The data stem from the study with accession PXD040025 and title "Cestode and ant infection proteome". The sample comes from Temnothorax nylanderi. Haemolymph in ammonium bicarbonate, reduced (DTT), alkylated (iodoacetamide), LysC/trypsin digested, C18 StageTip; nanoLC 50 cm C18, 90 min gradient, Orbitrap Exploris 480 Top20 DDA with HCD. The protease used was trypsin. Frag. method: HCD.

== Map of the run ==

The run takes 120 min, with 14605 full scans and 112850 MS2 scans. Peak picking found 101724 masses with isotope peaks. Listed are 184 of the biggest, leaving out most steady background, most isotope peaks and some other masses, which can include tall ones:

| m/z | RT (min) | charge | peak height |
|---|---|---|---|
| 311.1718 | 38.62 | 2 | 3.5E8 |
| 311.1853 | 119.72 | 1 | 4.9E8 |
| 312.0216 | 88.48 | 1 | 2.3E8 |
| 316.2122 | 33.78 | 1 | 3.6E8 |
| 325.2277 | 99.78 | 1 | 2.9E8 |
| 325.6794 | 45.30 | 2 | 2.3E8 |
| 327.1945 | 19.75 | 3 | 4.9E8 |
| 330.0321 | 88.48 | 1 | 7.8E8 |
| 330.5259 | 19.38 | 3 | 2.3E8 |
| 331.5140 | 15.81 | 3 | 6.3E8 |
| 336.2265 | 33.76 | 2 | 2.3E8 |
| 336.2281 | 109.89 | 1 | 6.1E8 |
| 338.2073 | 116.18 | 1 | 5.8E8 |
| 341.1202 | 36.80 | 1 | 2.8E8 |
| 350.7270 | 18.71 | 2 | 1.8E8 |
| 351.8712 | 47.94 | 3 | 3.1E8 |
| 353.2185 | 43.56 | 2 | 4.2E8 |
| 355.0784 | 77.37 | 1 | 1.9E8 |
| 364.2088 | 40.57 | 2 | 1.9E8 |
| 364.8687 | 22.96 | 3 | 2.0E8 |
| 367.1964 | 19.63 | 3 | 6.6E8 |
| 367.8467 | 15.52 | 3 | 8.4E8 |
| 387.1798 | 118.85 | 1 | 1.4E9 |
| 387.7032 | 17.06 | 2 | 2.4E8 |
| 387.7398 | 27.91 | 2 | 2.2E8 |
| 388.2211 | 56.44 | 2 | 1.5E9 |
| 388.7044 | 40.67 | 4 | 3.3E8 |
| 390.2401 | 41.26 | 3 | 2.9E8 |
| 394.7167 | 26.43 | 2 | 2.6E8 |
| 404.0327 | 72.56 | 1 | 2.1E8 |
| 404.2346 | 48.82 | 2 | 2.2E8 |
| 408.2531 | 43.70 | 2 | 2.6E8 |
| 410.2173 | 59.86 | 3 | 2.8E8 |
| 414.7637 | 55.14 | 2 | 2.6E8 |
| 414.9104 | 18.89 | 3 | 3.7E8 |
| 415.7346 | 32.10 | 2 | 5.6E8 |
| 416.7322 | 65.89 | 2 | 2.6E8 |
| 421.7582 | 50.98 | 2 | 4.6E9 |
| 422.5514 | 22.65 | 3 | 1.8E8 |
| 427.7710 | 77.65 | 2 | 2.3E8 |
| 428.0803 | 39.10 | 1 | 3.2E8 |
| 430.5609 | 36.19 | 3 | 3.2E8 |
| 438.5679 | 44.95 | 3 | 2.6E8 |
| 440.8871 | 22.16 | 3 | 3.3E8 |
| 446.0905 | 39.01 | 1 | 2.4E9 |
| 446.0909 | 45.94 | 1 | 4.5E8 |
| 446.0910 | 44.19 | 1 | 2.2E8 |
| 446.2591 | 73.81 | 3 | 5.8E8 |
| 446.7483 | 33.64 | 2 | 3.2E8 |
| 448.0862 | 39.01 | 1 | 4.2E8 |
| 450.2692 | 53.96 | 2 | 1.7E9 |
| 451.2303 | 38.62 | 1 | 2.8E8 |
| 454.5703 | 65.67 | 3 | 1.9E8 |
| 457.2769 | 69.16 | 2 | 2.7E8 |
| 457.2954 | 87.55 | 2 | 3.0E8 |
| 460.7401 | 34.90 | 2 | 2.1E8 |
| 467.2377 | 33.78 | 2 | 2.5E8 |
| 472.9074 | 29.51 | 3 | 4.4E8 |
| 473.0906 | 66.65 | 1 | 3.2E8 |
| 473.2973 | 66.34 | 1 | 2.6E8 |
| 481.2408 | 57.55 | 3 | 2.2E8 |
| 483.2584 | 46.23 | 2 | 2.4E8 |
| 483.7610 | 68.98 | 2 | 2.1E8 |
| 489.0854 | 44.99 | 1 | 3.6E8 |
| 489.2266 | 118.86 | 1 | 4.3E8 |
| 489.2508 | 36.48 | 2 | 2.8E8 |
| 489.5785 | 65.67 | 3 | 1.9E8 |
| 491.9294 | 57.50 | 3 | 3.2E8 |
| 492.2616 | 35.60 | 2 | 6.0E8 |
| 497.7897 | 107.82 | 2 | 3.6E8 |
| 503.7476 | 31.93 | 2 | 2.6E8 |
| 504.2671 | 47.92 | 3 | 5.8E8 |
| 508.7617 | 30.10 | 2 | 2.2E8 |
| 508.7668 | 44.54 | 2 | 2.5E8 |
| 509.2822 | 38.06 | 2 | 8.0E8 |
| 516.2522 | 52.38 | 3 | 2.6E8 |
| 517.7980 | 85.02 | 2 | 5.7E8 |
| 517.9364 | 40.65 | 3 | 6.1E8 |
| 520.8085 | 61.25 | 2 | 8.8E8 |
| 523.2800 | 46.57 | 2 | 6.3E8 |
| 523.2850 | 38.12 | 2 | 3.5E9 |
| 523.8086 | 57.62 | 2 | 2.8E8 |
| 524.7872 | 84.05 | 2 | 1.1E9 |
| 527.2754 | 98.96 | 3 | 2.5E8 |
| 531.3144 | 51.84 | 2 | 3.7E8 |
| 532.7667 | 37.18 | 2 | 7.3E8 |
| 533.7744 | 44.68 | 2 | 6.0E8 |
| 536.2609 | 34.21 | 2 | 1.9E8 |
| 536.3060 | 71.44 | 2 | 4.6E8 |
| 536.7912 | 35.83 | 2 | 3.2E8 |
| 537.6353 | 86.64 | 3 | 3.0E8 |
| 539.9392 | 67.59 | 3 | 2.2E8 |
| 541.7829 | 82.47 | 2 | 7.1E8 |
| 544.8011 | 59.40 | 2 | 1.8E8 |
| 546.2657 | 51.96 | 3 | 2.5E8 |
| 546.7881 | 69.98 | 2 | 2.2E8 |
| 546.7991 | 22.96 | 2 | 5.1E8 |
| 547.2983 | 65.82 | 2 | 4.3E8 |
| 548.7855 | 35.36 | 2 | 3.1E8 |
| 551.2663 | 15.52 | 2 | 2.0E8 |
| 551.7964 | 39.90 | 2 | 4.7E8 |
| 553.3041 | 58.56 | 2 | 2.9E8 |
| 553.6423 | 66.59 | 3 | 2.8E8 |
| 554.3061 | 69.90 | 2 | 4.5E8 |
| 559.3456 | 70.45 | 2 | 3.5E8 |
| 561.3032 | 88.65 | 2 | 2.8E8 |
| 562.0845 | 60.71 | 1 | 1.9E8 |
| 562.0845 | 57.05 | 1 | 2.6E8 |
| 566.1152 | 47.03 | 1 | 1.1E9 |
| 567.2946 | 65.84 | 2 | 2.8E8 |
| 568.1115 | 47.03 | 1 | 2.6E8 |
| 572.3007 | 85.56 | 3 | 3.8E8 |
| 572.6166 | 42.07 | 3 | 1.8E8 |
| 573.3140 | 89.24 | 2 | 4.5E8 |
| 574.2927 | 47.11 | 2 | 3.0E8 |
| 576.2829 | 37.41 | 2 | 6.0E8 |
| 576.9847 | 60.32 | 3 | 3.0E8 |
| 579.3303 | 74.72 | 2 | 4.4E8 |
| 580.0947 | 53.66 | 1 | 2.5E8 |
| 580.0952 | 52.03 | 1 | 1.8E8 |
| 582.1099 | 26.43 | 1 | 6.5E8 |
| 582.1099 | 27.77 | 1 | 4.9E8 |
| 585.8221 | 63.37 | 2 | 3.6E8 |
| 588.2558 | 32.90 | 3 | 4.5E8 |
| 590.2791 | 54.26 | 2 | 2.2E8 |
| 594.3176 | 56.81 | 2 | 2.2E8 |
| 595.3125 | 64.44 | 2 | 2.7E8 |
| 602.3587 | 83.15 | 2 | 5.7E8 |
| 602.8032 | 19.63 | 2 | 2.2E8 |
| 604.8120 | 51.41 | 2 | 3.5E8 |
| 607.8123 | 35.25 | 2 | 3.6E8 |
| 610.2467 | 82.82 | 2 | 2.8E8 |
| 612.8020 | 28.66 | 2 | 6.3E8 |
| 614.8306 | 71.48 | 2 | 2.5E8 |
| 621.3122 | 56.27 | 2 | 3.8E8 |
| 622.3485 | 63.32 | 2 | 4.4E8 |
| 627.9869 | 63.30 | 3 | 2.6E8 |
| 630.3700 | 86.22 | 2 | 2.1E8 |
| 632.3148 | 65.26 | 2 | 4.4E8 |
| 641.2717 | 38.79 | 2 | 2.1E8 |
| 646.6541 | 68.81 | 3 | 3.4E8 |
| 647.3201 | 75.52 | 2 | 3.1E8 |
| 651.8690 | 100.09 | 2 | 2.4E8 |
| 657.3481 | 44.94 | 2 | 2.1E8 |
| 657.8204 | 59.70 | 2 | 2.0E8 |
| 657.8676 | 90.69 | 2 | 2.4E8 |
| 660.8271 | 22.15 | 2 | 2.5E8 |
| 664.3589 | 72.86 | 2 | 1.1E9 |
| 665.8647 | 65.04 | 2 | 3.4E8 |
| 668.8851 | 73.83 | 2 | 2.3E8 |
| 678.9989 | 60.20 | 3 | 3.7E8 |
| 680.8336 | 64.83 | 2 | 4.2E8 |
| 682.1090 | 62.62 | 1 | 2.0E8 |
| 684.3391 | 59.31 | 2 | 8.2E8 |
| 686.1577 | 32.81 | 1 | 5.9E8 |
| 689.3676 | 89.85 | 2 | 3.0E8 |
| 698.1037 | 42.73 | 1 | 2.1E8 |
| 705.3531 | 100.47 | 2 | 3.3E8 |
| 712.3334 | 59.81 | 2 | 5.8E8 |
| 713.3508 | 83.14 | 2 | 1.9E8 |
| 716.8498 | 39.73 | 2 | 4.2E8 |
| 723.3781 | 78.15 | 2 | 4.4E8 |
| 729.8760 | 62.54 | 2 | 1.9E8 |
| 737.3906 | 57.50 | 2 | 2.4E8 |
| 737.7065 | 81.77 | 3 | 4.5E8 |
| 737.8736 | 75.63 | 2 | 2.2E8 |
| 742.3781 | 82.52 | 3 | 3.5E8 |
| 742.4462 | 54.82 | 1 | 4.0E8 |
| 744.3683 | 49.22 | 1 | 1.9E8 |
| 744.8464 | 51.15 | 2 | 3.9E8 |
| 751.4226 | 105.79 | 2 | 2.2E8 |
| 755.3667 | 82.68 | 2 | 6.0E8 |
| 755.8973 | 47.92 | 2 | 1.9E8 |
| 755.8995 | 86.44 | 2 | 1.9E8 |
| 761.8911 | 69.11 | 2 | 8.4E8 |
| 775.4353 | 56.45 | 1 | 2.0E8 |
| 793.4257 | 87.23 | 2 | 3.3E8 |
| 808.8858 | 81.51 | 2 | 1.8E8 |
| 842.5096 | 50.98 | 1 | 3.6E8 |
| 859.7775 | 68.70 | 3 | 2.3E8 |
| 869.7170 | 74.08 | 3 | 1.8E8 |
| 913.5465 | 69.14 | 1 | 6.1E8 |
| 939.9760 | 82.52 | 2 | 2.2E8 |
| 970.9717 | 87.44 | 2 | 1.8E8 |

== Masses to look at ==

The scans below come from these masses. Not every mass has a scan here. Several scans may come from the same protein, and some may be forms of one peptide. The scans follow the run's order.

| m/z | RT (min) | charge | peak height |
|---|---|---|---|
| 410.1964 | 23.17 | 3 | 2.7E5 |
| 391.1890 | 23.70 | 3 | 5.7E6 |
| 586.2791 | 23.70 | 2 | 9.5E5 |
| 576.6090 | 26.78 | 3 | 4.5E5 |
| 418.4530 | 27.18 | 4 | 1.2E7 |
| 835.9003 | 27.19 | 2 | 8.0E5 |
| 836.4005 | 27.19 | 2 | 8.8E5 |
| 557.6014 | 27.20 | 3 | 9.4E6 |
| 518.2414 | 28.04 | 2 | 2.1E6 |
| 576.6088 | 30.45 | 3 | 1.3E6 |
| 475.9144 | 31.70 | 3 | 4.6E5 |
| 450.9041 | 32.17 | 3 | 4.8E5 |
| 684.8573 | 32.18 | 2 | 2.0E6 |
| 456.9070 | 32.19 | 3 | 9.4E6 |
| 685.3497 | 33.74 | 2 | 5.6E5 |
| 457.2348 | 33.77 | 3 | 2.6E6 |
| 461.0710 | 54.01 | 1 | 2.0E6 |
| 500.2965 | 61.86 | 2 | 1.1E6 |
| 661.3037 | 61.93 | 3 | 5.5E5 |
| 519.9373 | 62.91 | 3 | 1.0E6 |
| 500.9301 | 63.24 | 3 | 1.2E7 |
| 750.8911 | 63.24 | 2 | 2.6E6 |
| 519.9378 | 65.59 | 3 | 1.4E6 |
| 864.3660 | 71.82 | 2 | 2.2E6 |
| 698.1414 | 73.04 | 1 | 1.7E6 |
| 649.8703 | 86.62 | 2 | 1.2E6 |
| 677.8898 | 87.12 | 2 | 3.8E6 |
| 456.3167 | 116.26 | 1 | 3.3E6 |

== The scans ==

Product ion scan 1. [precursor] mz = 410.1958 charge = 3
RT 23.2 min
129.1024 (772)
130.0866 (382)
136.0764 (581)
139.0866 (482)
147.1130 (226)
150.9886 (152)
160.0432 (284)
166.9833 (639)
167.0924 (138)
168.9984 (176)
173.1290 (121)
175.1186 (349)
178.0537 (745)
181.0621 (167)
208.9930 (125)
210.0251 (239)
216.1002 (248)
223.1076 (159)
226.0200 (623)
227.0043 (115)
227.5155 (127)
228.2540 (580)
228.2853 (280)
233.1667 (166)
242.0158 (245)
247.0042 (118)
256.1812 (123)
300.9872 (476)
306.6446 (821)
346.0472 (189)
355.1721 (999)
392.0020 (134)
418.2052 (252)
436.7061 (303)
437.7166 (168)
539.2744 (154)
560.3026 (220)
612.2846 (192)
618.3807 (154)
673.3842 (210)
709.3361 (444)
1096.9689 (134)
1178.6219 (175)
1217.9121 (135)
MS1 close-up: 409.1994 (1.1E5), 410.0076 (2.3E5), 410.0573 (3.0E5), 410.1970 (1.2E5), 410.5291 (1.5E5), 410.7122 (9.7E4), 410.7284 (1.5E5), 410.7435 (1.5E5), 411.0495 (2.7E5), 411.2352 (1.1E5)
Sequence: NEIYPH(cam)QDR (moderate, 75%)
From: Phenoloxidase-activating factor 2 (LOC112467240, A0A6J1R940, Temnothorax curvispinosus), if the peptide is right
Fragment annotation:
ion	m/z
y1+	175.12
y3+	418.21
y4+	612.28
y4++	306.64
y5+	709.34
y5++	355.17
y6++	436.71
a2+	216.10
Imm-Y	136.08

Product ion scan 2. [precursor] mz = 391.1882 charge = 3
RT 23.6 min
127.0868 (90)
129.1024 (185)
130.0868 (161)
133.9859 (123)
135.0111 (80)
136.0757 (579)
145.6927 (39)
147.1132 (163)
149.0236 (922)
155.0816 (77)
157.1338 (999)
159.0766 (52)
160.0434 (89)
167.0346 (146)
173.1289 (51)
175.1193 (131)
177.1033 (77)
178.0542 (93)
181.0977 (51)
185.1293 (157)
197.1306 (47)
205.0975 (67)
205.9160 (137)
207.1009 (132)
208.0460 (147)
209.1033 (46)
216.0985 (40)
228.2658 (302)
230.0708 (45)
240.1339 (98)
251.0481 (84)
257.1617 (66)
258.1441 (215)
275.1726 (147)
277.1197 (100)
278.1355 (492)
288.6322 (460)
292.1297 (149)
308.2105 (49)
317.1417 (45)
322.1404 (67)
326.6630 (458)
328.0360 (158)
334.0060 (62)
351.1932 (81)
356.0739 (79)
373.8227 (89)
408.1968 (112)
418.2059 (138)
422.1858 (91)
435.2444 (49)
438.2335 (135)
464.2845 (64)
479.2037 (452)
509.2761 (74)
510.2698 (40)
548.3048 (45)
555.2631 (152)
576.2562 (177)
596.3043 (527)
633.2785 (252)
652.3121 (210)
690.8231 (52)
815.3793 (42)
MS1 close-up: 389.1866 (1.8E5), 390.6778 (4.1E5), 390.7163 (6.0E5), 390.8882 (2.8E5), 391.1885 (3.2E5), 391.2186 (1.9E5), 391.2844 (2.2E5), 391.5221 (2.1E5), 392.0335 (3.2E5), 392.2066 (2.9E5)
Sequence: NEIYPHQDR (very high, 99%)
From: Phenoloxidase-activating factor 2 (LOC112467240, A0A6J1R940, Temnothorax curvispinosus)
Fragment annotation:
ion	m/z
y1+	175.12
y3+	418.21
y4+	555.26
y4++	278.14
y5+	652.31
y5++	326.66
y6+	815.38
y6++	408.20
a2+	216.10
Imm-Y	136.08

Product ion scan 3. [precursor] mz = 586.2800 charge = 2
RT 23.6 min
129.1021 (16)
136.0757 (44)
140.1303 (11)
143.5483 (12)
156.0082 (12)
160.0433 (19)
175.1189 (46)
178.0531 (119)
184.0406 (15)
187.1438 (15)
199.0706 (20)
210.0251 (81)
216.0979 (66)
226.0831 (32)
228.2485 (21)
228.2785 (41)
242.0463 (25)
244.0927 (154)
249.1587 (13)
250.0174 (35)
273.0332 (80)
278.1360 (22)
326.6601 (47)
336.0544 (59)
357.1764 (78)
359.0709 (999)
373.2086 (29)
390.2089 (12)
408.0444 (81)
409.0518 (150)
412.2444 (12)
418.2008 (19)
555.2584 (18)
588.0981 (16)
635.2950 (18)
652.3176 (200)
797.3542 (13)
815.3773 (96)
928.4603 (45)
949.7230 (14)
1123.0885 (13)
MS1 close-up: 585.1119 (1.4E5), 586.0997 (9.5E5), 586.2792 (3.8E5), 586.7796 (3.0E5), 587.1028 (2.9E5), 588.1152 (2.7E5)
The same neutral mass as scan 2, at another charge and at about the same time. Shared peaks include that scan's y1+, y3+, y4+, y4++, y5+, y5++ and y6+.
Sequence: NEIYPHQDR (very high, 99%)
From: Phenoloxidase-activating factor 2 (LOC112467240, A0A6J1R940, Temnothorax curvispinosus)
Fragment annotation:
ion	m/z
y1+	175.12
y3+	418.20
y4+	555.26
y4++	278.14
y5+	652.32
y5++	326.66
y6+	815.38
y7+	928.46
b2+	244.09
b3+	357.18
y5-NH3+	635.30
b2-H2O+	226.08
a2+	216.10
Imm-Y	136.08

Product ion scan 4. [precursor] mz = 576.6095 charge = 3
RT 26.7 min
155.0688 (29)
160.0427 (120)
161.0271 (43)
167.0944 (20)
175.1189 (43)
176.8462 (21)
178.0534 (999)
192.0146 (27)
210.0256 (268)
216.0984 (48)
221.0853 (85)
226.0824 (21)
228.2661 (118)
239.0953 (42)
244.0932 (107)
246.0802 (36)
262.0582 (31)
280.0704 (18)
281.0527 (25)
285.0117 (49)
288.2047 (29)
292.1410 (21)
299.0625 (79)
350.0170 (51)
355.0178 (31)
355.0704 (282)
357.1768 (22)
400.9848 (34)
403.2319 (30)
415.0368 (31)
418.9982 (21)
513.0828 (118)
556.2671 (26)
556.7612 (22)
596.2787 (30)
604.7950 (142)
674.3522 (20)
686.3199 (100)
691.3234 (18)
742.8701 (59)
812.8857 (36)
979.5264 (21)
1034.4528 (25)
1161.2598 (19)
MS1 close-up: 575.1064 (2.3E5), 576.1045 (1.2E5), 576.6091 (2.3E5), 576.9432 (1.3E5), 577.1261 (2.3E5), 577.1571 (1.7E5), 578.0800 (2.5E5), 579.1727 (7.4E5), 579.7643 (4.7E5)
Against scan 3, the neutral mass is about 556.26 Da heavier. Shared peaks include scan 3's b2+, b3+ and y1+. Shifted by that mass, divided by the ion's charge: that scan's y4++ to 556.27 (y8++ here), y5++ to 604.80 (y9++ here).
Sequence: NEIYPH(cam)QDRDVER (low, 60%); alternatively NEIYPHQD(cam)RDVER (very low, 10%)
From: Phenoloxidase-activating factor 2 (LOC112467240, A0A6J1R940, Temnothorax curvispinosus), if the peptide is right
Fragment annotation under the best match:
ion	m/z
y1+	175.12
y3+	403.23
y5+	674.35
y8++	556.27
y9++	604.80
y10++	686.32
y11++	742.87
b2+	244.09
b3+	357.18
y9-NH3++	596.28
b2-H2O+	226.08
a2+	216.10

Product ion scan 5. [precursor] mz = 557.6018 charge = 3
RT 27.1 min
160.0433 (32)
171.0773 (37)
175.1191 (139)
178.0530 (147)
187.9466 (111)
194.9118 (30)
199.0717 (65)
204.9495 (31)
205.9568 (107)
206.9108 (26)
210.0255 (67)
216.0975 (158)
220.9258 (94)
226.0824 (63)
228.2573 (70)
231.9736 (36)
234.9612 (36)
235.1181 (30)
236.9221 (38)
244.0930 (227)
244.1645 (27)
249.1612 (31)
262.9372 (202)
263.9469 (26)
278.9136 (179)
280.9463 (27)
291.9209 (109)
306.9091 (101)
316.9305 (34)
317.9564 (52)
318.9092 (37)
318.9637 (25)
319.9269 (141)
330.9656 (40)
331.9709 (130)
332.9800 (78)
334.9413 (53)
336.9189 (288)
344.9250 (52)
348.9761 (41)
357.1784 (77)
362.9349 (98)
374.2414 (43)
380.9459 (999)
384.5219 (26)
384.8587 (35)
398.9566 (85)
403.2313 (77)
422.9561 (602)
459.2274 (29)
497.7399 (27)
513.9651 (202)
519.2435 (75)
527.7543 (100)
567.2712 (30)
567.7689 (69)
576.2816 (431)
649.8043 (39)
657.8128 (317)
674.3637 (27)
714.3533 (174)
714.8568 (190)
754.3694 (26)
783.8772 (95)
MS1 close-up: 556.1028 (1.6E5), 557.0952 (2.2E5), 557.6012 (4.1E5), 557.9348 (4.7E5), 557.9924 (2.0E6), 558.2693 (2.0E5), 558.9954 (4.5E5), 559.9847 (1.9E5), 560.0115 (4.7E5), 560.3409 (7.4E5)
Against scan 3, this peptide measures about 499.24 Da heavier. Recurring here: scan 3's b2+, b3+ and y1+. Moved by the same mass, divided by the ion's charge: that scan's y4++ to 527.75 (y8++ here), y5++ to 576.28 (y9++ here).
Sequence: NEIYPHQDRDVER (very high, 99%)
From: Phenoloxidase-activating factor 2 (LOC112467240, A0A6J1R940, Temnothorax curvispinosus)
Fragment annotation:
ion	m/z
y1+	175.12
y3+	403.23
y5+	674.36
y7++	459.23
y8++	527.75
y9++	576.28
y10++	657.81
y11++	714.35
b2+	244.09
b3+	357.18
y8-NH3++	519.24
y9-H2O++	567.27
y9-NH3++	567.77
b2-H2O+	226.08
a2+	216.10
y11++ isotope	714.86

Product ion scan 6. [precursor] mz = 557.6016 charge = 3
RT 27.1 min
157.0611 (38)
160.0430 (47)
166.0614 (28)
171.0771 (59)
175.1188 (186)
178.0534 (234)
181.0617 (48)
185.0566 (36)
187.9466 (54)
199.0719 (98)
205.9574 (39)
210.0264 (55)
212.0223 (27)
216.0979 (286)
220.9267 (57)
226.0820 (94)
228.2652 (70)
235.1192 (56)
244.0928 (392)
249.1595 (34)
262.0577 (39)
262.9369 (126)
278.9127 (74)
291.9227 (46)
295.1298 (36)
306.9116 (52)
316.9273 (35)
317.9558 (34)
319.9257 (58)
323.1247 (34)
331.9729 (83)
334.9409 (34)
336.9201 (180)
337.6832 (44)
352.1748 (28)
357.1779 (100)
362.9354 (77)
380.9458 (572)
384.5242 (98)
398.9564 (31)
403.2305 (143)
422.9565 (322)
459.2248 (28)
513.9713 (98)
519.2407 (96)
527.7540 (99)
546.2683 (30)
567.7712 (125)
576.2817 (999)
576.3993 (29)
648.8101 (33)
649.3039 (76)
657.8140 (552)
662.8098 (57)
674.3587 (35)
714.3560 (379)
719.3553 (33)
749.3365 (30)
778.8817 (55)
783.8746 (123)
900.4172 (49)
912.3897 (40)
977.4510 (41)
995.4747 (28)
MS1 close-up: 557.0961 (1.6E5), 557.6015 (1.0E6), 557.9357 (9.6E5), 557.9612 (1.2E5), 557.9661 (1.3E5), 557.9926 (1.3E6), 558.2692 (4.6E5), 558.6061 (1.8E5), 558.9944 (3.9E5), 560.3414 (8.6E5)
The same precursor as scan 5 and at about the same time. Shared peaks include scan 5's y1+, y3+, y5+, y7++, y8++, y9++, y10++ and y11++.
Sequence: NEIYPHQDRDVER (very high, 99%)
From: Phenoloxidase-activating factor 2 (LOC112467240, A0A6J1R940, Temnothorax curvispinosus)
Fragment annotation:
ion	m/z
y1+	175.12
y3+	403.23
y5+	674.36
y5++	337.68
y7++	459.22
y8++	527.75
y9++	576.28
y10++	657.81
y11++	714.36
y12++	778.88
b2+	244.09
b3+	357.18
y7-NH3+	900.42
y8-NH3++	519.24
y9-NH3++	567.77
y10-H2O++	648.81
y10-NH3++	649.30
b2-H2O+	226.08
a2+	216.10
int(PH)	235.12
int(PHQDRD)	749.34

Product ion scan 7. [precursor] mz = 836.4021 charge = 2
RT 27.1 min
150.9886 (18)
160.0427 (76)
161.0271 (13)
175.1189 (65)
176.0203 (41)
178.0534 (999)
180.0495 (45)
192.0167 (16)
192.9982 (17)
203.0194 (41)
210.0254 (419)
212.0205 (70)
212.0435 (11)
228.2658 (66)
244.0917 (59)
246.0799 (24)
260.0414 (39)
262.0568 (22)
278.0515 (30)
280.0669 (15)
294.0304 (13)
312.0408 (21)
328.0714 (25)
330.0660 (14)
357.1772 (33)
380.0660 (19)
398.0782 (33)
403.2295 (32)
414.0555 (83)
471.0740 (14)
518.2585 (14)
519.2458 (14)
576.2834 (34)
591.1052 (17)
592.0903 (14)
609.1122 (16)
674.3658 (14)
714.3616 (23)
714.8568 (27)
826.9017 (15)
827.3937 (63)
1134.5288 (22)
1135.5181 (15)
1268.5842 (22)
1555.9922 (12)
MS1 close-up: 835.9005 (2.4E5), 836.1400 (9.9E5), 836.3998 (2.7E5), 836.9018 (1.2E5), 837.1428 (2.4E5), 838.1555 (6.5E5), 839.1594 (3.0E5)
Sequence: NEIYPHQDRDVER with an M+1 precursor (very high, 99%)
From: Phenoloxidase-activating factor 2 (LOC112467240, A0A6J1R940, Temnothorax curvispinosus)
Fragment annotation:
ion	m/z
y1+	175.12
y3+	403.23
y4+	518.26
y5+	674.37
y9++	576.28
y11++	714.36
b2+	244.09
b3+	357.18
b10+	1268.58
y8-NH3++	519.25
y9-NH3+	1134.53
b9-H2O+	1135.52
precursor-H2O++	826.90
precursor-NH3++	827.39
y11++ isotope	714.86

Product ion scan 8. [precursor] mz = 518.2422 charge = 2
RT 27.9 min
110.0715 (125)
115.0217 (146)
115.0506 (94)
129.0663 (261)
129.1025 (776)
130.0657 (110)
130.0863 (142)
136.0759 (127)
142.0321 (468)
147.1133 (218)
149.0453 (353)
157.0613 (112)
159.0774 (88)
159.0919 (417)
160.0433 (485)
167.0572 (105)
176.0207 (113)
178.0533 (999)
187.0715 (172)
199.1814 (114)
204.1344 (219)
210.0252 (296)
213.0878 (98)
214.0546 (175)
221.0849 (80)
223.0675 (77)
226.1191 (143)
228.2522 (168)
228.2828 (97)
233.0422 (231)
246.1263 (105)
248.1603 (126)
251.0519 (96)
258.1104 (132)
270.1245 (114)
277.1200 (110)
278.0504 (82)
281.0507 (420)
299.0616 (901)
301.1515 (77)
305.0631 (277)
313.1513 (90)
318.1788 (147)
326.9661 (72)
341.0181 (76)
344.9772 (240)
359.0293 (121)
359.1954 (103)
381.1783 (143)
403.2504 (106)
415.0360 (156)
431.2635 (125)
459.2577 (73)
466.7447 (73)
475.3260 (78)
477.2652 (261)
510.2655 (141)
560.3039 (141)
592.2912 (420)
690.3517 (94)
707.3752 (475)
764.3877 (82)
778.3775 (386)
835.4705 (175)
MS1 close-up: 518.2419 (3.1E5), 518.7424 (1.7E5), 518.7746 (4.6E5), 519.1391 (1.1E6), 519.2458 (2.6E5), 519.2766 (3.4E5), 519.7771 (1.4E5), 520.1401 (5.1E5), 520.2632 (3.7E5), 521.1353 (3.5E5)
Sequence: AGEWDTQTK (very high, 99%)
From: Phenoloxidase-activating factor 2 (LOC112467240, A0A6J1R940, Temnothorax curvispinosus)
Fragment annotation:
ion	m/z
y1+	147.11
y2+	248.16
y4+	477.27
y5+	592.29
y6+	778.38
b2+	129.07
b3+	258.11
y1-H2O+	129.10
y1-NH3+	130.09
y3-NH3+	359.20
y4-H2O+	459.26
y6-NH3++	381.18
Imm-W	159.09

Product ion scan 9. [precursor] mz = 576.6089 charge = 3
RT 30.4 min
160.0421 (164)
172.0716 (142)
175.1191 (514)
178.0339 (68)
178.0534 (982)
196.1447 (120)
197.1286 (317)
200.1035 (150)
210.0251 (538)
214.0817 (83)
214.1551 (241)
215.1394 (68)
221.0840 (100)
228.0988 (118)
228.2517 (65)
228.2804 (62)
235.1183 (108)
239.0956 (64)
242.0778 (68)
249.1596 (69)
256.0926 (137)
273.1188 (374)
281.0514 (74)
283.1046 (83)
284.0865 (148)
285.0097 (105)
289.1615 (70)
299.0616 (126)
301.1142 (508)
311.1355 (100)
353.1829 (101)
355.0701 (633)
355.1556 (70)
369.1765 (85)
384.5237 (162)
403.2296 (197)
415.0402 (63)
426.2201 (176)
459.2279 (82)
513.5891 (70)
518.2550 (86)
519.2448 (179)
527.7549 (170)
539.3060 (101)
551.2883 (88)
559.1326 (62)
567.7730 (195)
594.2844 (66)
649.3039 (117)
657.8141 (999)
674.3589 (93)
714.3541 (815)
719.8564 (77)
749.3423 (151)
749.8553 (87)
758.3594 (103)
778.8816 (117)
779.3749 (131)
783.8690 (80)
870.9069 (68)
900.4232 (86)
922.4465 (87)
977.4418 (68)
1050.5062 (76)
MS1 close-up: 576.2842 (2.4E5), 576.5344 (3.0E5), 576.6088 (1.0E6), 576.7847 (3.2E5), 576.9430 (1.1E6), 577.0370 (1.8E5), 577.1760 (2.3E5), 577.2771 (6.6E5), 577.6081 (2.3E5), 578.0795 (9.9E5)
Compared with scan 5, this peptide measures about 57.02 Da heavier. The peaks in common include scan 5's y1+, y3+, y5+, y7++, y8++, y10++ and y11++. Moved by the same mass: scan 5's b2+ to 301.11.
Sequence: (cam)-NEIYPHQDRDVER (high, 90%)
From: Phenoloxidase-activating factor 2 (LOC112467240, A0A6J1R940, Temnothorax curvispinosus)
Fragment annotation:
ion	m/z
y1+	175.12
y3+	403.23
y4+	518.26
y5+	674.36
y7++	459.23
y8++	527.75
y10++	657.81
y11++	714.35
y12++	778.88
b1+	172.07
b2+	301.11
y7-NH3+	900.42
y8-NH3++	519.24
y9-NH3++	567.77
y10-NH3++	649.30
b2-H2O+	283.10
b2-NH3+	284.09
a2+	273.12
int(PH)	235.12

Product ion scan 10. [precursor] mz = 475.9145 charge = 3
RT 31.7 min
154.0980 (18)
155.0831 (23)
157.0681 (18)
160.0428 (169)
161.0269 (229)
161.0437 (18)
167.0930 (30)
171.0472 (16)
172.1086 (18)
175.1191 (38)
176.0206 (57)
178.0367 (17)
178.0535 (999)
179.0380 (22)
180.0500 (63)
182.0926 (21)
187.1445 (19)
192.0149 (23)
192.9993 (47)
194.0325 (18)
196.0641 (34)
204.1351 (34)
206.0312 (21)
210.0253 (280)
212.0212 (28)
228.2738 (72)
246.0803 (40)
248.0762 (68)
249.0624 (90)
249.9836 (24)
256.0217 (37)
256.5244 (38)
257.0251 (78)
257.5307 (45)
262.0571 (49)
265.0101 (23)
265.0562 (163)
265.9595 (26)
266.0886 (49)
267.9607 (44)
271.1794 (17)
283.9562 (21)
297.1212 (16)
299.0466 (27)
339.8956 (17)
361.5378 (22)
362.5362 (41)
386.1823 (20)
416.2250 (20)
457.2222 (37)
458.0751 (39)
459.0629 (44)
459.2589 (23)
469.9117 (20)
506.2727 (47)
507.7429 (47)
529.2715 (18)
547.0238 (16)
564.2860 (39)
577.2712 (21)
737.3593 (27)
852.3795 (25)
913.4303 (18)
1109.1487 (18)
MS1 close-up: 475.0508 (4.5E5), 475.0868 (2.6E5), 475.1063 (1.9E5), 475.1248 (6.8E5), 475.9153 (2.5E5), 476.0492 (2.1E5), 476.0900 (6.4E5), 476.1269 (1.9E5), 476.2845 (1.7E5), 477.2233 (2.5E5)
Sequence: QAVLTAAH(cam)C(cam)VNGK (low, 40%)
From: Phenoloxidase-activating factor 2 (LOC112467240, A0A6J1R940, Temnothorax curvispinosus), if the peptide is right
Fragment annotation:
ion	m/z
y2+	204.14
y5+	577.27
y6++	386.18
y8+	913.43
y8++	457.22
y9++	507.74
y10++	564.29
b2-H2O+	182.09
b8-H2O++	416.23
a2+	172.11
a3+	271.18
precursor-H2O+++	469.91

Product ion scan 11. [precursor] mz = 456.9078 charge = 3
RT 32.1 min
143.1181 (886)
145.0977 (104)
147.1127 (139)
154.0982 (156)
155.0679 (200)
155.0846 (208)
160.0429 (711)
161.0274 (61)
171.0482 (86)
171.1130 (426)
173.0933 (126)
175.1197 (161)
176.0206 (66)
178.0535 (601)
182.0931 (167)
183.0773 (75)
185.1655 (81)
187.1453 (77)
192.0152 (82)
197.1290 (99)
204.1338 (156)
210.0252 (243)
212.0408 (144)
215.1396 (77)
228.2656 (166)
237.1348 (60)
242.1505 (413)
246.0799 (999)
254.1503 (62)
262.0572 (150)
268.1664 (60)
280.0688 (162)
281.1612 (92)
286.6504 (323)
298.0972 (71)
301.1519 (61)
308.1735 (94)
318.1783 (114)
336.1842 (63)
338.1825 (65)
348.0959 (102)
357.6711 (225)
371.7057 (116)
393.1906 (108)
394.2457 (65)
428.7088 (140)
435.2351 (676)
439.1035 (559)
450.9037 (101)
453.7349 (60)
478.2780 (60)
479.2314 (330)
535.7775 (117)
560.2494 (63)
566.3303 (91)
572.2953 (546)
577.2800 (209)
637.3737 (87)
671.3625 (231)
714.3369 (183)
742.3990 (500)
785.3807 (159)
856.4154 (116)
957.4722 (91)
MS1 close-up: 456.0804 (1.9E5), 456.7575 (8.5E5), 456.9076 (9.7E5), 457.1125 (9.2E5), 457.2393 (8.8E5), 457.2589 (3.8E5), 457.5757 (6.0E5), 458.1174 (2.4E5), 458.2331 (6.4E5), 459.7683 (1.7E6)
Sequence: QAVLTAAHC(cam)VNGK (very high, 99%)
From: Phenoloxidase-activating factor 2 (LOC112467240, A0A6J1R940, Temnothorax curvispinosus)
Fragment annotation:
ion	m/z
y1+	147.11
y2+	204.13
y3+	318.18
y5+	577.28
y6+	714.34
y6++	357.67
y7+	785.38
y7++	393.19
y8+	856.42
y8++	428.71
y9+	957.47
y9++	479.23
y10++	535.78
y3-NH3+	301.15
y5-NH3+	560.25
b2-H2O+	182.09
b2-NH3+	183.08
b3-H2O+	281.16
b4-H2O+	394.25
b6-H2O+	566.33
b7-H2O+	637.37
precursor-H2O+++	450.90

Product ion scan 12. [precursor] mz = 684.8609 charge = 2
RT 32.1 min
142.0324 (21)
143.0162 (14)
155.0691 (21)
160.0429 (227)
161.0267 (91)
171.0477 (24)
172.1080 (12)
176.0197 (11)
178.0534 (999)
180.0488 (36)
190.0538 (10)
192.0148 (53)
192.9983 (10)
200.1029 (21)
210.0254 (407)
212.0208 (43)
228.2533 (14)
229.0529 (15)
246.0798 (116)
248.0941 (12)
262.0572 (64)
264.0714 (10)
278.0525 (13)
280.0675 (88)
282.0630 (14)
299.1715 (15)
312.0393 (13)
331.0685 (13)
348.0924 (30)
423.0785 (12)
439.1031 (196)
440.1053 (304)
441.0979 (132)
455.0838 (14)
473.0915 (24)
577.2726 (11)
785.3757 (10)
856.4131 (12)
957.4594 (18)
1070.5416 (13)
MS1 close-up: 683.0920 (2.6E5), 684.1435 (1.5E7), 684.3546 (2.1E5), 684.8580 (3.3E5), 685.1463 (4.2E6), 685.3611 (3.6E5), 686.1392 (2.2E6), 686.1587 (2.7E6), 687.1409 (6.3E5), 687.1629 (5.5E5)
Same neutral mass as scan 11, at another charge and at about the same time. Recurring here: scan 11's y5+, y7+, y8+ and y9+.
Sequence: QAVLTAAHC(cam)VNGK (high, 90%)
From: Phenoloxidase-activating factor 2 (LOC112467240, A0A6J1R940, Temnothorax curvispinosus)
Fragment annotation:
ion	m/z
y5+	577.27
y7+	785.38
y8+	856.41
y9+	957.46
y10+	1070.54
b2+	200.10
b3+	299.17
a2+	172.11

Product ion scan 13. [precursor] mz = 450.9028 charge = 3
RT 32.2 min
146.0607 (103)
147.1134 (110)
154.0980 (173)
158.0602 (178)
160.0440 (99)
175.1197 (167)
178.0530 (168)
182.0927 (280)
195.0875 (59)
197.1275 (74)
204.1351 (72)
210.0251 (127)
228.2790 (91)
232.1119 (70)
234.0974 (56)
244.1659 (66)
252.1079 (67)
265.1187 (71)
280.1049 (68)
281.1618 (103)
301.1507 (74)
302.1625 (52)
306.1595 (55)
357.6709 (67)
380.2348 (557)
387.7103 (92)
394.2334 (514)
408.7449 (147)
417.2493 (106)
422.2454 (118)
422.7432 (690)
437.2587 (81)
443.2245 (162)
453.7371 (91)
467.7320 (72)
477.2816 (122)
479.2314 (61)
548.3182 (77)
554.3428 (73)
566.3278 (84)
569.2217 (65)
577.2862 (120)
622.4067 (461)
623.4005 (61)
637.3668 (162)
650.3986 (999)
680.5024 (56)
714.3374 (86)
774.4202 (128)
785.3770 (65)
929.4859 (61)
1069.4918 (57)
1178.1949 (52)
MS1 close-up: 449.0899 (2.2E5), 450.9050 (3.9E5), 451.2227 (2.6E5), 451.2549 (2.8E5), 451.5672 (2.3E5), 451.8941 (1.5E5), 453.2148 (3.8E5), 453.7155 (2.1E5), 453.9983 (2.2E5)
Sequence: QAVLT(-h2o)AAHC(cam)VNGK (low, 40%)
From: Phenoloxidase-activating factor 2 (LOC112467240, A0A6J1R940, Temnothorax curvispinosus), if the peptide is right
Fragment annotation:
ion	m/z
y1+	147.11
y2+	204.14
y4+	417.25
y5+	577.29
y6+	714.34
y6++	357.67
y7+	785.38
b6+	566.33
b7+	637.37
b8+	774.42
b8++	387.71
b9++	467.73
y3-NH3+	301.15
b2-H2O+	182.09
b3-H2O+	281.16
b5-H2O+	477.28
b6-H2O+	548.32

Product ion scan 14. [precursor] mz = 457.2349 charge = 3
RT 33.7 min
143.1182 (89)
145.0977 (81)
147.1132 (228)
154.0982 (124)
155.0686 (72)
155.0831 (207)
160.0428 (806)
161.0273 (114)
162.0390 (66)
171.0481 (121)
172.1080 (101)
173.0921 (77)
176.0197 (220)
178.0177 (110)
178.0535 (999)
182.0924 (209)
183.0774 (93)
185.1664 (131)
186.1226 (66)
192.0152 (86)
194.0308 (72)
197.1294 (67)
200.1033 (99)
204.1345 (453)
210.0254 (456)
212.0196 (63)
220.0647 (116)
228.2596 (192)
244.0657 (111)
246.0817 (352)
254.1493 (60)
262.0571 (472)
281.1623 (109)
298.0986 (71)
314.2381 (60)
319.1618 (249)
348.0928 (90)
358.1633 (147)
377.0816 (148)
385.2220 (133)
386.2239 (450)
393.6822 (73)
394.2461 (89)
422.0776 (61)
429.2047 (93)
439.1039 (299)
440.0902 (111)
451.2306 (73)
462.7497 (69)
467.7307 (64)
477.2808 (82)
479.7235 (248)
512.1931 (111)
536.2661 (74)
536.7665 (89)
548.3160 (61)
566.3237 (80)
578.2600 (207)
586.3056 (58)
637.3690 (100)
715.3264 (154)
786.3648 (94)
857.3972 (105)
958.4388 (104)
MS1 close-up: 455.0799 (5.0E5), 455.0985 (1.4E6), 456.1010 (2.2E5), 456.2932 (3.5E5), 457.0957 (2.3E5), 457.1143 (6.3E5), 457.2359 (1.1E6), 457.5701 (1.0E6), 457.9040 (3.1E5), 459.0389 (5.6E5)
Against scan 12, this peptide measures about 0.98 Da heavier. Shared peaks include scan 12's b2+. Moved by the same mass: that scan's y5+ to 578.26, y7+ to 786.36, y8+ to 857.40, y9+ to 958.44.
Sequence: QAVLTAAHC(cam)VN(deam)GK (very high, 99%)
From: Phenoloxidase-activating factor 2 (LOC112467240, A0A6J1R940, Temnothorax curvispinosus)
Fragment annotation:
ion	m/z
y1+	147.11
y2+	204.13
y3+	319.16
y5+	578.26
y6+	715.33
y6++	358.16
y7+	786.36
y7++	393.68
y8+	857.40
y8++	429.20
y9+	958.44
y9++	479.72
y10++	536.27
b2+	200.10
y2-H2O+	186.12
b2-H2O+	182.09
b2-NH3+	183.08
b3-H2O+	281.16
b4-H2O+	394.25
b6-H2O+	566.32
b7-H2O+	637.37
b9-H2O++	467.73
a2+	172.11
precursor-H2O+++	451.23
int(HC(cam)VN(deam))	512.19
y10++ isotope	536.77

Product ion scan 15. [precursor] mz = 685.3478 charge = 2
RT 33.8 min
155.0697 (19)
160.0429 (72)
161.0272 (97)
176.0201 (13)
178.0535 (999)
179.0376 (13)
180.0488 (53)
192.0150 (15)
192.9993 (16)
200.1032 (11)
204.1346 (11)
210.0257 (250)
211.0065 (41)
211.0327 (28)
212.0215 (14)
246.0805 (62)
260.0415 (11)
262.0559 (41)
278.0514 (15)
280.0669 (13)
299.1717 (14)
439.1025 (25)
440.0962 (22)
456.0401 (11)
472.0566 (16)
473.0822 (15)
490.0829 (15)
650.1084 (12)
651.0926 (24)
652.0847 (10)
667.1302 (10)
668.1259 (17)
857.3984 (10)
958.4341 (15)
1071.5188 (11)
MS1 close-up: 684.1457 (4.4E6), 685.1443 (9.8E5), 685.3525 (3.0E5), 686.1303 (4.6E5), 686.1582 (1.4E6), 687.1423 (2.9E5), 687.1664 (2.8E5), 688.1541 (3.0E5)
Sequence: QAVLTAAHC(cam)VN(deam)GK (low, 45%)
From: Phenoloxidase-activating factor 2 (LOC112467240, A0A6J1R940, Temnothorax curvispinosus), if the peptide is right
Fragment annotation:
ion	m/z
y2+	204.13
y8+	857.40
y9+	958.43
y10+	1071.52
b2+	200.10
b3+	299.17

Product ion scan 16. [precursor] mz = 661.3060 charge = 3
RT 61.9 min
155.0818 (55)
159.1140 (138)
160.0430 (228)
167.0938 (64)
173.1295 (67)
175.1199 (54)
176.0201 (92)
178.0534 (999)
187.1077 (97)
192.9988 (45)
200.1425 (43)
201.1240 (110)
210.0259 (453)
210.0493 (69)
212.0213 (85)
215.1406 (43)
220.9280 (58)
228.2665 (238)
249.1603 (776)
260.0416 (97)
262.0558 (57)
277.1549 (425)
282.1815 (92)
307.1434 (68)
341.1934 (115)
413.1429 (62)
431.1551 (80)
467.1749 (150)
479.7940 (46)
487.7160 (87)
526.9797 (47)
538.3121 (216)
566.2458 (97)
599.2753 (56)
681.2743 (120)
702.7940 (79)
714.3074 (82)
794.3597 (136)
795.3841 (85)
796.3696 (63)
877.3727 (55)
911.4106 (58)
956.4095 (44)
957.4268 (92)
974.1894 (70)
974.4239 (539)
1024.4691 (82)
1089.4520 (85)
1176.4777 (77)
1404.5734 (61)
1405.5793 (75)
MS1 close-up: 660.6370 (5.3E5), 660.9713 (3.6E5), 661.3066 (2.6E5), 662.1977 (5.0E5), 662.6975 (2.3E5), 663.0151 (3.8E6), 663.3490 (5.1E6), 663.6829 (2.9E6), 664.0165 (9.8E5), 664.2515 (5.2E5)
Sequence: RPGGLGPC(cam)DNYLDVC(cam)C(cam)K with an M+1 precursor (high, 90%)
From: Phenoloxidase-activating factor 2 (LOC112467240, A0A6J1R940, Temnothorax curvispinosus)
Fragment annotation:
ion	m/z
y2+	307.14
y3+	467.17
y4+	566.25
y5+	681.27
y6+	794.36
y7+	957.43
b6+	538.31
b10+	1024.47

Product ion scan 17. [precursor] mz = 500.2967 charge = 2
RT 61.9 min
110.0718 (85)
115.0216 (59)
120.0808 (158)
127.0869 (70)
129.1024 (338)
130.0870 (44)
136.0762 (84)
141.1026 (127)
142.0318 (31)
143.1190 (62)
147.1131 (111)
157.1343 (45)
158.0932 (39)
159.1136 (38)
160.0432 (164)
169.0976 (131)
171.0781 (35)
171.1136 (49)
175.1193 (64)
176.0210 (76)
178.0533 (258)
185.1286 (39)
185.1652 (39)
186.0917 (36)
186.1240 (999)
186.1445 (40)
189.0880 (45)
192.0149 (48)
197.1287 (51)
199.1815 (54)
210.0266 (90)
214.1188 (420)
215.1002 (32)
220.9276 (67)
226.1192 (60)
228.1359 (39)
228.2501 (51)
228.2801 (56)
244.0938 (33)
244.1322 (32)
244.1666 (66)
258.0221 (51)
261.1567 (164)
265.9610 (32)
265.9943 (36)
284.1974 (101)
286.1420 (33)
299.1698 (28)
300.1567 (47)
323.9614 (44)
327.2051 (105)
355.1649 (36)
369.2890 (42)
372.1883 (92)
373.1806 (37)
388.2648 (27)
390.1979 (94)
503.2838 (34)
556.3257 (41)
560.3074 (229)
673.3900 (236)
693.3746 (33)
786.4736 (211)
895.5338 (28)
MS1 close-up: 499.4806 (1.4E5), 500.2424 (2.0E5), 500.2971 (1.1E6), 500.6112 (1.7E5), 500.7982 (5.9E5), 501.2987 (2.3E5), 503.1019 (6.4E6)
Sequence: NVILGIENK (very high, 99%)
From: Phenoloxidase-activating factor 2 (LOC112467240, A0A6J1R940, Temnothorax curvispinosus)
Fragment annotation:
ion	m/z
y1+	147.11
y2+	261.16
y3+	390.20
y4+	503.28
y5+	560.31
y6+	673.39
y7+	786.47
b2+	214.12
b3+	327.21
y1-H2O+	129.10
y1-NH3+	130.09
y2-NH3+	244.13
y3-H2O+	372.19
a2+	186.12
int(LG-CO)	143.12
int(LG)	171.11
int(EN)	244.09
int(ILG)	284.20
int(GIE)	300.16

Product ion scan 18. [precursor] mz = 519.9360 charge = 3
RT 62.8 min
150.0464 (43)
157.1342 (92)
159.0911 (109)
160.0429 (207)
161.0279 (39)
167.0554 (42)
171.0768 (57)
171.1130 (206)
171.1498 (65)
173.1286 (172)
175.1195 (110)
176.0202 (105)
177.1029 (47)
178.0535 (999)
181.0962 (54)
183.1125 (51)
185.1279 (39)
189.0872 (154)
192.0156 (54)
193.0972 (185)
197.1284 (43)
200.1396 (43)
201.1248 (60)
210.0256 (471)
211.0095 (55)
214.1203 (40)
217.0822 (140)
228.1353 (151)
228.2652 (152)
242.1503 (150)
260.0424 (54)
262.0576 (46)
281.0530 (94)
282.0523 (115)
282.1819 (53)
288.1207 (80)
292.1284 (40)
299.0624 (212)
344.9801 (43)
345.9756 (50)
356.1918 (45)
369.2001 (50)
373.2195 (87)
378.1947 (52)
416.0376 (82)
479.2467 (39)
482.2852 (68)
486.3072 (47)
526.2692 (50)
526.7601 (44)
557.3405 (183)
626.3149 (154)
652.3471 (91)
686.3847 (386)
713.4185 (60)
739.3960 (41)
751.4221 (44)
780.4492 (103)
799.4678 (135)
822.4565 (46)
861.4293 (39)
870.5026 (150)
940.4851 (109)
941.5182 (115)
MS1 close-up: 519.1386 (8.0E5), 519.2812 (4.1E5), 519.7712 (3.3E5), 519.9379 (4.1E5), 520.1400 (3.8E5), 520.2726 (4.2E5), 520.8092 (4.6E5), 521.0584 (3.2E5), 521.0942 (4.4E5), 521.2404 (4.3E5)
Sequence: LNVYQC(cam)GGALIH(cam)R (low, 40%)
From: Phenoloxidase-activating factor 2 (LOC112467240, A0A6J1R940, Temnothorax curvispinosus), if the peptide is right
Fragment annotation:
ion	m/z
y1+	175.12
y2+	369.20
y3+	482.29
y7+	780.45
y8+	940.49
b2+	228.14
a2+	200.14

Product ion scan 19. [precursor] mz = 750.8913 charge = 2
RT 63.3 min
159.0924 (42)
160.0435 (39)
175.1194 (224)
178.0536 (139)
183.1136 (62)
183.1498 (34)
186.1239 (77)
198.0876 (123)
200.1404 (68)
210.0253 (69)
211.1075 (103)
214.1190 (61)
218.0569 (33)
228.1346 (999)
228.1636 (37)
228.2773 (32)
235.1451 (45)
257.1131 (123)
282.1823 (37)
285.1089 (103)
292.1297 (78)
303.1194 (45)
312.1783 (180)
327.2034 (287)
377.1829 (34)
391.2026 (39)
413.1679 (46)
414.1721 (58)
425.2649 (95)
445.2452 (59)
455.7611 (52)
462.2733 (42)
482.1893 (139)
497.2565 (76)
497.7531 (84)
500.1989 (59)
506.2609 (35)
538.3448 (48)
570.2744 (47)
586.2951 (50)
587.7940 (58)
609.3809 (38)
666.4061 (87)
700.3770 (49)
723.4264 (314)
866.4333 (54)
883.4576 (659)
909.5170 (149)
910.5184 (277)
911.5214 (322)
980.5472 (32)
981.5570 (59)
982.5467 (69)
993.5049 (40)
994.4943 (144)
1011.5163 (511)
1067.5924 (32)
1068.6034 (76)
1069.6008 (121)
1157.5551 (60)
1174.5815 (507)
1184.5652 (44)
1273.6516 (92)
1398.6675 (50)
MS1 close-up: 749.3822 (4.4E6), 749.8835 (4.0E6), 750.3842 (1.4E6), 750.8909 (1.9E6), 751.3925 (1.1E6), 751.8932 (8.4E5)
Sequence: LNVYQC(cam)GGALIHR (very high, 99%)
From: Phenoloxidase-activating factor 2 (LOC112467240, A0A6J1R940, Temnothorax curvispinosus)
Fragment annotation:
ion	m/z
y1+	175.12
y2+	312.18
y3+	425.26
y4+	538.34
y5+	609.38
y6+	666.41
y7+	723.43
y8+	883.46
y9+	1011.52
y9++	506.26
y10+	1174.58
y10++	587.79
y11+	1273.65
b2+	228.13
b3+	327.20
y8-NH3+	866.43
y9-NH3+	994.49
y9-NH3++	497.75
y10-NH3+	1157.56
b2-NH3+	211.11
a2+	200.14
int(NV-CO)	186.12
int(NV)	214.12
int(YQ)	292.13
int(NVY)	377.18

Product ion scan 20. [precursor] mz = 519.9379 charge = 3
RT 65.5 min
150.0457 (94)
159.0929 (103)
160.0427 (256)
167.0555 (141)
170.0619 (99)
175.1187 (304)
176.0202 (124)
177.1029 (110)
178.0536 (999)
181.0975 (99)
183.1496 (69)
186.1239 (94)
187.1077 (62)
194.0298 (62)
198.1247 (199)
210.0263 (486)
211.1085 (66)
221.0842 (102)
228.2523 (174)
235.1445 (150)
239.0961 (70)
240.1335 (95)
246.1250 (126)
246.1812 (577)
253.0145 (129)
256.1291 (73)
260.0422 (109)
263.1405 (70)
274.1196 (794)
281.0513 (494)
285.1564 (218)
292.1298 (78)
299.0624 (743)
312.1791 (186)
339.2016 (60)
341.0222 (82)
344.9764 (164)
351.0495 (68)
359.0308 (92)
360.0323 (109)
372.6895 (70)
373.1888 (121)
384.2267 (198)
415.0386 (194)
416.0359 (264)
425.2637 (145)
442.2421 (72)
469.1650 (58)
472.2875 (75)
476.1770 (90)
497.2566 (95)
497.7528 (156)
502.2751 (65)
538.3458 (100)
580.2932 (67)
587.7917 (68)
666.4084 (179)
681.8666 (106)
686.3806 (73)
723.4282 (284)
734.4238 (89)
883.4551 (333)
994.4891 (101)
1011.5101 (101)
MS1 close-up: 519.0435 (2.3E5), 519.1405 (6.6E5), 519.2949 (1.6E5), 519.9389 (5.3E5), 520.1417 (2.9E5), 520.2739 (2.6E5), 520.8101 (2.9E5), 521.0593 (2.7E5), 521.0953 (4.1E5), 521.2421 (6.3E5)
Relative to scan 19, the neutral mass is about 57.02 Da heavier. The peaks in common include that scan's y2+, y3+, y4+, y6+, y7+, y8+, y9+ and y10++. Shifted by that mass: scan 19's b2+ to 285.16, b3+ to 384.23.
Sequence: (cam)-LNVYQC(cam)GGALIHR (moderate, 70%)
From: Phenoloxidase-activating factor 2 (LOC112467240, A0A6J1R940, Temnothorax curvispinosus), if the peptide is right
Fragment annotation:
ion	m/z
y1+	175.12
y2+	312.18
y3+	425.26
y4+	538.35
y6+	666.41
y7+	723.43
y8+	883.46
y9+	1011.51
y10++	587.79
b2+	285.16
b3+	384.23
y9-NH3+	994.49
y9-NH3++	497.75

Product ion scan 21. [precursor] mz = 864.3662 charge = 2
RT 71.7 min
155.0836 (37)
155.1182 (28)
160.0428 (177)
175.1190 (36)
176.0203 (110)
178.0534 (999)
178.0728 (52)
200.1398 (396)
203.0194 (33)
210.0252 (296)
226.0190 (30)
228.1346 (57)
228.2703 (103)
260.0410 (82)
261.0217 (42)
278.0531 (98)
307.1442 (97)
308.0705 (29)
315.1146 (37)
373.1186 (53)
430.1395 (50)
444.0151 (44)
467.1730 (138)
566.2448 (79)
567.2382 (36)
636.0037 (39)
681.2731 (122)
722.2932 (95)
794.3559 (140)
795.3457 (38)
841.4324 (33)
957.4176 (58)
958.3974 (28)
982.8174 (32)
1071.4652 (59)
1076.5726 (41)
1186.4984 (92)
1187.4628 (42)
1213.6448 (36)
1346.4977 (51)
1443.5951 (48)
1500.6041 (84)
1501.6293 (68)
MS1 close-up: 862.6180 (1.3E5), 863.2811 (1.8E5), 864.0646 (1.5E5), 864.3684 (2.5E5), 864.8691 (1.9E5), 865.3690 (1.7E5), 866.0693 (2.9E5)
Sequence: GGLGPC(cam)DNYLDVC(cam)C(cam)K (very high, 99%)
From: Phenoloxidase-activating factor 2 (LOC112467240, A0A6J1R940, Temnothorax curvispinosus)
Fragment annotation:
ion	m/z
y2+	307.14
y3+	467.17
y4+	566.24
y5+	681.27
y6+	794.36
y7+	957.42
y8+	1071.47
y9+	1186.50
y11+	1443.60
y11++	722.29
y12+	1500.60
b3+	228.13
a3+	200.14
int(GPC(cam))	315.11
int(PC(cam)D)	373.12
int(GPC(cam)D)	430.14

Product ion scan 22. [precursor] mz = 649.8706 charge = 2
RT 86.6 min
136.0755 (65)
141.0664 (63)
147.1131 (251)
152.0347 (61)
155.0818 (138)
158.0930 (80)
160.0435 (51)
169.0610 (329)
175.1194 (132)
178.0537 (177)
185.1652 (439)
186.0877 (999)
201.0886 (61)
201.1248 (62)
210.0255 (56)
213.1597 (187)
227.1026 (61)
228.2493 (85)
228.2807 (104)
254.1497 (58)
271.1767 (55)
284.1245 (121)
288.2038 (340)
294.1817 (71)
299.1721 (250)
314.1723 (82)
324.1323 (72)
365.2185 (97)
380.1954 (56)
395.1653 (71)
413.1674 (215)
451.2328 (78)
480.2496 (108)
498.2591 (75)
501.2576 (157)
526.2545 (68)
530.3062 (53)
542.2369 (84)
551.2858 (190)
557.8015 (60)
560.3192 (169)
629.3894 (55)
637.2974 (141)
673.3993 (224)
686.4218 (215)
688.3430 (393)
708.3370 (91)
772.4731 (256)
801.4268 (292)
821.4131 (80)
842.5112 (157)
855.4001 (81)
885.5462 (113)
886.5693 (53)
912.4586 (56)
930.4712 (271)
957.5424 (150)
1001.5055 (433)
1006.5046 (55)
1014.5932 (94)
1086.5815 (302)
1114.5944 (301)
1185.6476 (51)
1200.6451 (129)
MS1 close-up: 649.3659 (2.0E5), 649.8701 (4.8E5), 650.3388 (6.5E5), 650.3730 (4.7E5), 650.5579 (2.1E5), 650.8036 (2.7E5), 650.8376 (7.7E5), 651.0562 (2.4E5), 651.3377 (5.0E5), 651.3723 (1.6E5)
Sequence: IVEN(deam)GVGIIDIR (very high, 99%)
From: Phenoloxidase-activating factor 2 (LOC112467240, A0A6J1R940, Temnothorax curvispinosus)
Fragment annotation:
ion	m/z
y1+	175.12
y2+	288.20
y6+	686.42
y8+	842.51
y9+	957.54
y10+	1086.58
y11+	1185.65
b2+	213.16
y1-NH3+	158.09
y2-NH3+	271.18
a2+	185.17

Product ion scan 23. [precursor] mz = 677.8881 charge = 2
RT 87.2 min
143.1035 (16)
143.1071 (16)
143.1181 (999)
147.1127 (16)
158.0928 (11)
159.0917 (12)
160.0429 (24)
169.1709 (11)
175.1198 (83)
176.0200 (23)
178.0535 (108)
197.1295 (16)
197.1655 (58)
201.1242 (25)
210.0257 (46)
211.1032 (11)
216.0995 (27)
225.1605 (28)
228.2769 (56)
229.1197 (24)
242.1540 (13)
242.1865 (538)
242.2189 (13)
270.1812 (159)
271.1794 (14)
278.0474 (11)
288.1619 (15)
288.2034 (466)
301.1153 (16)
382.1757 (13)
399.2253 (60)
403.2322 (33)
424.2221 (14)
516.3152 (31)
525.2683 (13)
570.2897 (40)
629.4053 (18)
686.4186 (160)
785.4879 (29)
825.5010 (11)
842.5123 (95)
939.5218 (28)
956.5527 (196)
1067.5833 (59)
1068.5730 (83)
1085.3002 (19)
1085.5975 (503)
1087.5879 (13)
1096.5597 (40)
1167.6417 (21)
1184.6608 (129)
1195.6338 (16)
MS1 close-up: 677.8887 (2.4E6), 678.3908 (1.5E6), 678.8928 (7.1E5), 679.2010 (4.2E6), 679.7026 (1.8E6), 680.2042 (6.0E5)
Compared with scan 22, the neutral mass is about 56.04 Da heavier. Shared peaks include that scan's y1+, y2+, y6+ and y8+.
Sequence: (cam)-IVENGVGIIDIR (high, 85%)
From: Phenoloxidase-activating factor 2 (LOC112467240, A0A6J1R940, Temnothorax curvispinosus)
Fragment annotation:
ion	m/z
y1+	175.12
y2+	288.20
y3+	403.23
y4+	516.32
y5+	629.41
y6+	686.42
y7+	785.49
y8+	842.51
y9+	956.55
y10+	1085.60
y11+	1184.66
b2+	270.18
b3+	399.23
b5+	570.29
b10+	1067.58
y1-NH3+	158.09
y2-NH3+	271.18
y9-NH3+	939.52
y10-NH3+	1068.57
y11-NH3+	1167.64
a1+	143.12
a2+	242.19
int(VE-CO)	201.12
int(VE)	229.12
int(ENG)	301.12

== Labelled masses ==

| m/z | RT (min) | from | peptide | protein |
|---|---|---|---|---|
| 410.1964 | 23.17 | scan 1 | NEIYPH(cam)QDR (uncertain) | Phenoloxidase-activating factor 2 (A0A6J1R940), if the peptide is right |
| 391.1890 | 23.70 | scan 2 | NEIYPHQDR | Phenoloxidase-activating factor 2 (A0A6J1R940) |
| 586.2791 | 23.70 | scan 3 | NEIYPHQDR | Phenoloxidase-activating factor 2 (A0A6J1R940) |
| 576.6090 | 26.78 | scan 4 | NEIYPH(cam)QDRDVER (uncertain) | Phenoloxidase-activating factor 2 (A0A6J1R940), if the peptide is right |
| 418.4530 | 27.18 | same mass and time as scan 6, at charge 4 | NEIYPHQDRDVER | Phenoloxidase-activating factor 2 (A0A6J1R940) |
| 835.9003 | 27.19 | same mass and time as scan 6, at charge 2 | NEIYPHQDRDVER | Phenoloxidase-activating factor 2 (A0A6J1R940) |
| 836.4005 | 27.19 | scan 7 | NEIYPHQDRDVER with an M+1 precursor | Phenoloxidase-activating factor 2 (A0A6J1R940) |
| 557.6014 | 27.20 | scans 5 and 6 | NEIYPHQDRDVER | Phenoloxidase-activating factor 2 (A0A6J1R940) |
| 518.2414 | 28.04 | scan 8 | AGEWDTQTK | Phenoloxidase-activating factor 2 (A0A6J1R940) |
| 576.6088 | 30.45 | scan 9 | (cam)-NEIYPHQDRDVER | Phenoloxidase-activating factor 2 (A0A6J1R940) |
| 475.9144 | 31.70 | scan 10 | QAVLTAAH(cam)C(cam)VNGK (only a guess) | Phenoloxidase-activating factor 2 (A0A6J1R940), if the peptide is right |
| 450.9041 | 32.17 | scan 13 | QAVLT(-h2o)AAHC(cam)VNGK (only a guess) | Phenoloxidase-activating factor 2 (A0A6J1R940), if the peptide is right |
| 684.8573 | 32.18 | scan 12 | QAVLTAAHC(cam)VNGK | Phenoloxidase-activating factor 2 (A0A6J1R940) |
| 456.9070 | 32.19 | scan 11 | QAVLTAAHC(cam)VNGK | Phenoloxidase-activating factor 2 (A0A6J1R940) |
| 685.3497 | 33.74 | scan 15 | QAVLTAAHC(cam)VN(deam)GK (only a guess) | Phenoloxidase-activating factor 2 (A0A6J1R940), if the peptide is right |
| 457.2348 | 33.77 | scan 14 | QAVLTAAHC(cam)VN(deam)GK | Phenoloxidase-activating factor 2 (A0A6J1R940) |
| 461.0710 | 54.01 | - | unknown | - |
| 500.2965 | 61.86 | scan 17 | NVILGIENK | Phenoloxidase-activating factor 2 (A0A6J1R940) |
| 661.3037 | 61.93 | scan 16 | RPGGLGPC(cam)DNYLDVC(cam)C(cam)K with an M+1 precursor | Phenoloxidase-activating factor 2 (A0A6J1R940) |
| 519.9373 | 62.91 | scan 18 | LNVYQC(cam)GGALIH(cam)R (only a guess) | Phenoloxidase-activating factor 2 (A0A6J1R940), if the peptide is right |
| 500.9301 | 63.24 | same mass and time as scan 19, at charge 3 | LNVYQC(cam)GGALIHR | Phenoloxidase-activating factor 2 (A0A6J1R940) |
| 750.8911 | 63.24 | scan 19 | LNVYQC(cam)GGALIHR | Phenoloxidase-activating factor 2 (A0A6J1R940) |
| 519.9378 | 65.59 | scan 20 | (cam)-LNVYQC(cam)GGALIHR (uncertain) | Phenoloxidase-activating factor 2 (A0A6J1R940), if the peptide is right |
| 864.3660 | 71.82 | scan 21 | GGLGPC(cam)DNYLDVC(cam)C(cam)K | Phenoloxidase-activating factor 2 (A0A6J1R940) |
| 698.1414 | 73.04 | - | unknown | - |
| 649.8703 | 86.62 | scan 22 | IVEN(deam)GVGIIDIR | Phenoloxidase-activating factor 2 (A0A6J1R940) |
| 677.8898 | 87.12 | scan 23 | (cam)-IVENGVGIIDIR | Phenoloxidase-activating factor 2 (A0A6J1R940) |
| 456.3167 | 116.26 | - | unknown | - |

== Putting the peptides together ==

- Scans 2, 3, 5, 6, 7, 8, 9, 11, 12, 14, 16, 17, 19, 21, 22 and 23: 9 peptides of Phenoloxidase-activating factor 2 (LOC112467240, A0A6J1R940, Temnothorax curvispinosus). These scans cover residues 117-125, 146-157, 167-183, 246-271 and 280-301 of its 481 residues. Scans 1, 4, 10, 13, 15, 18 and 20 may belong here too.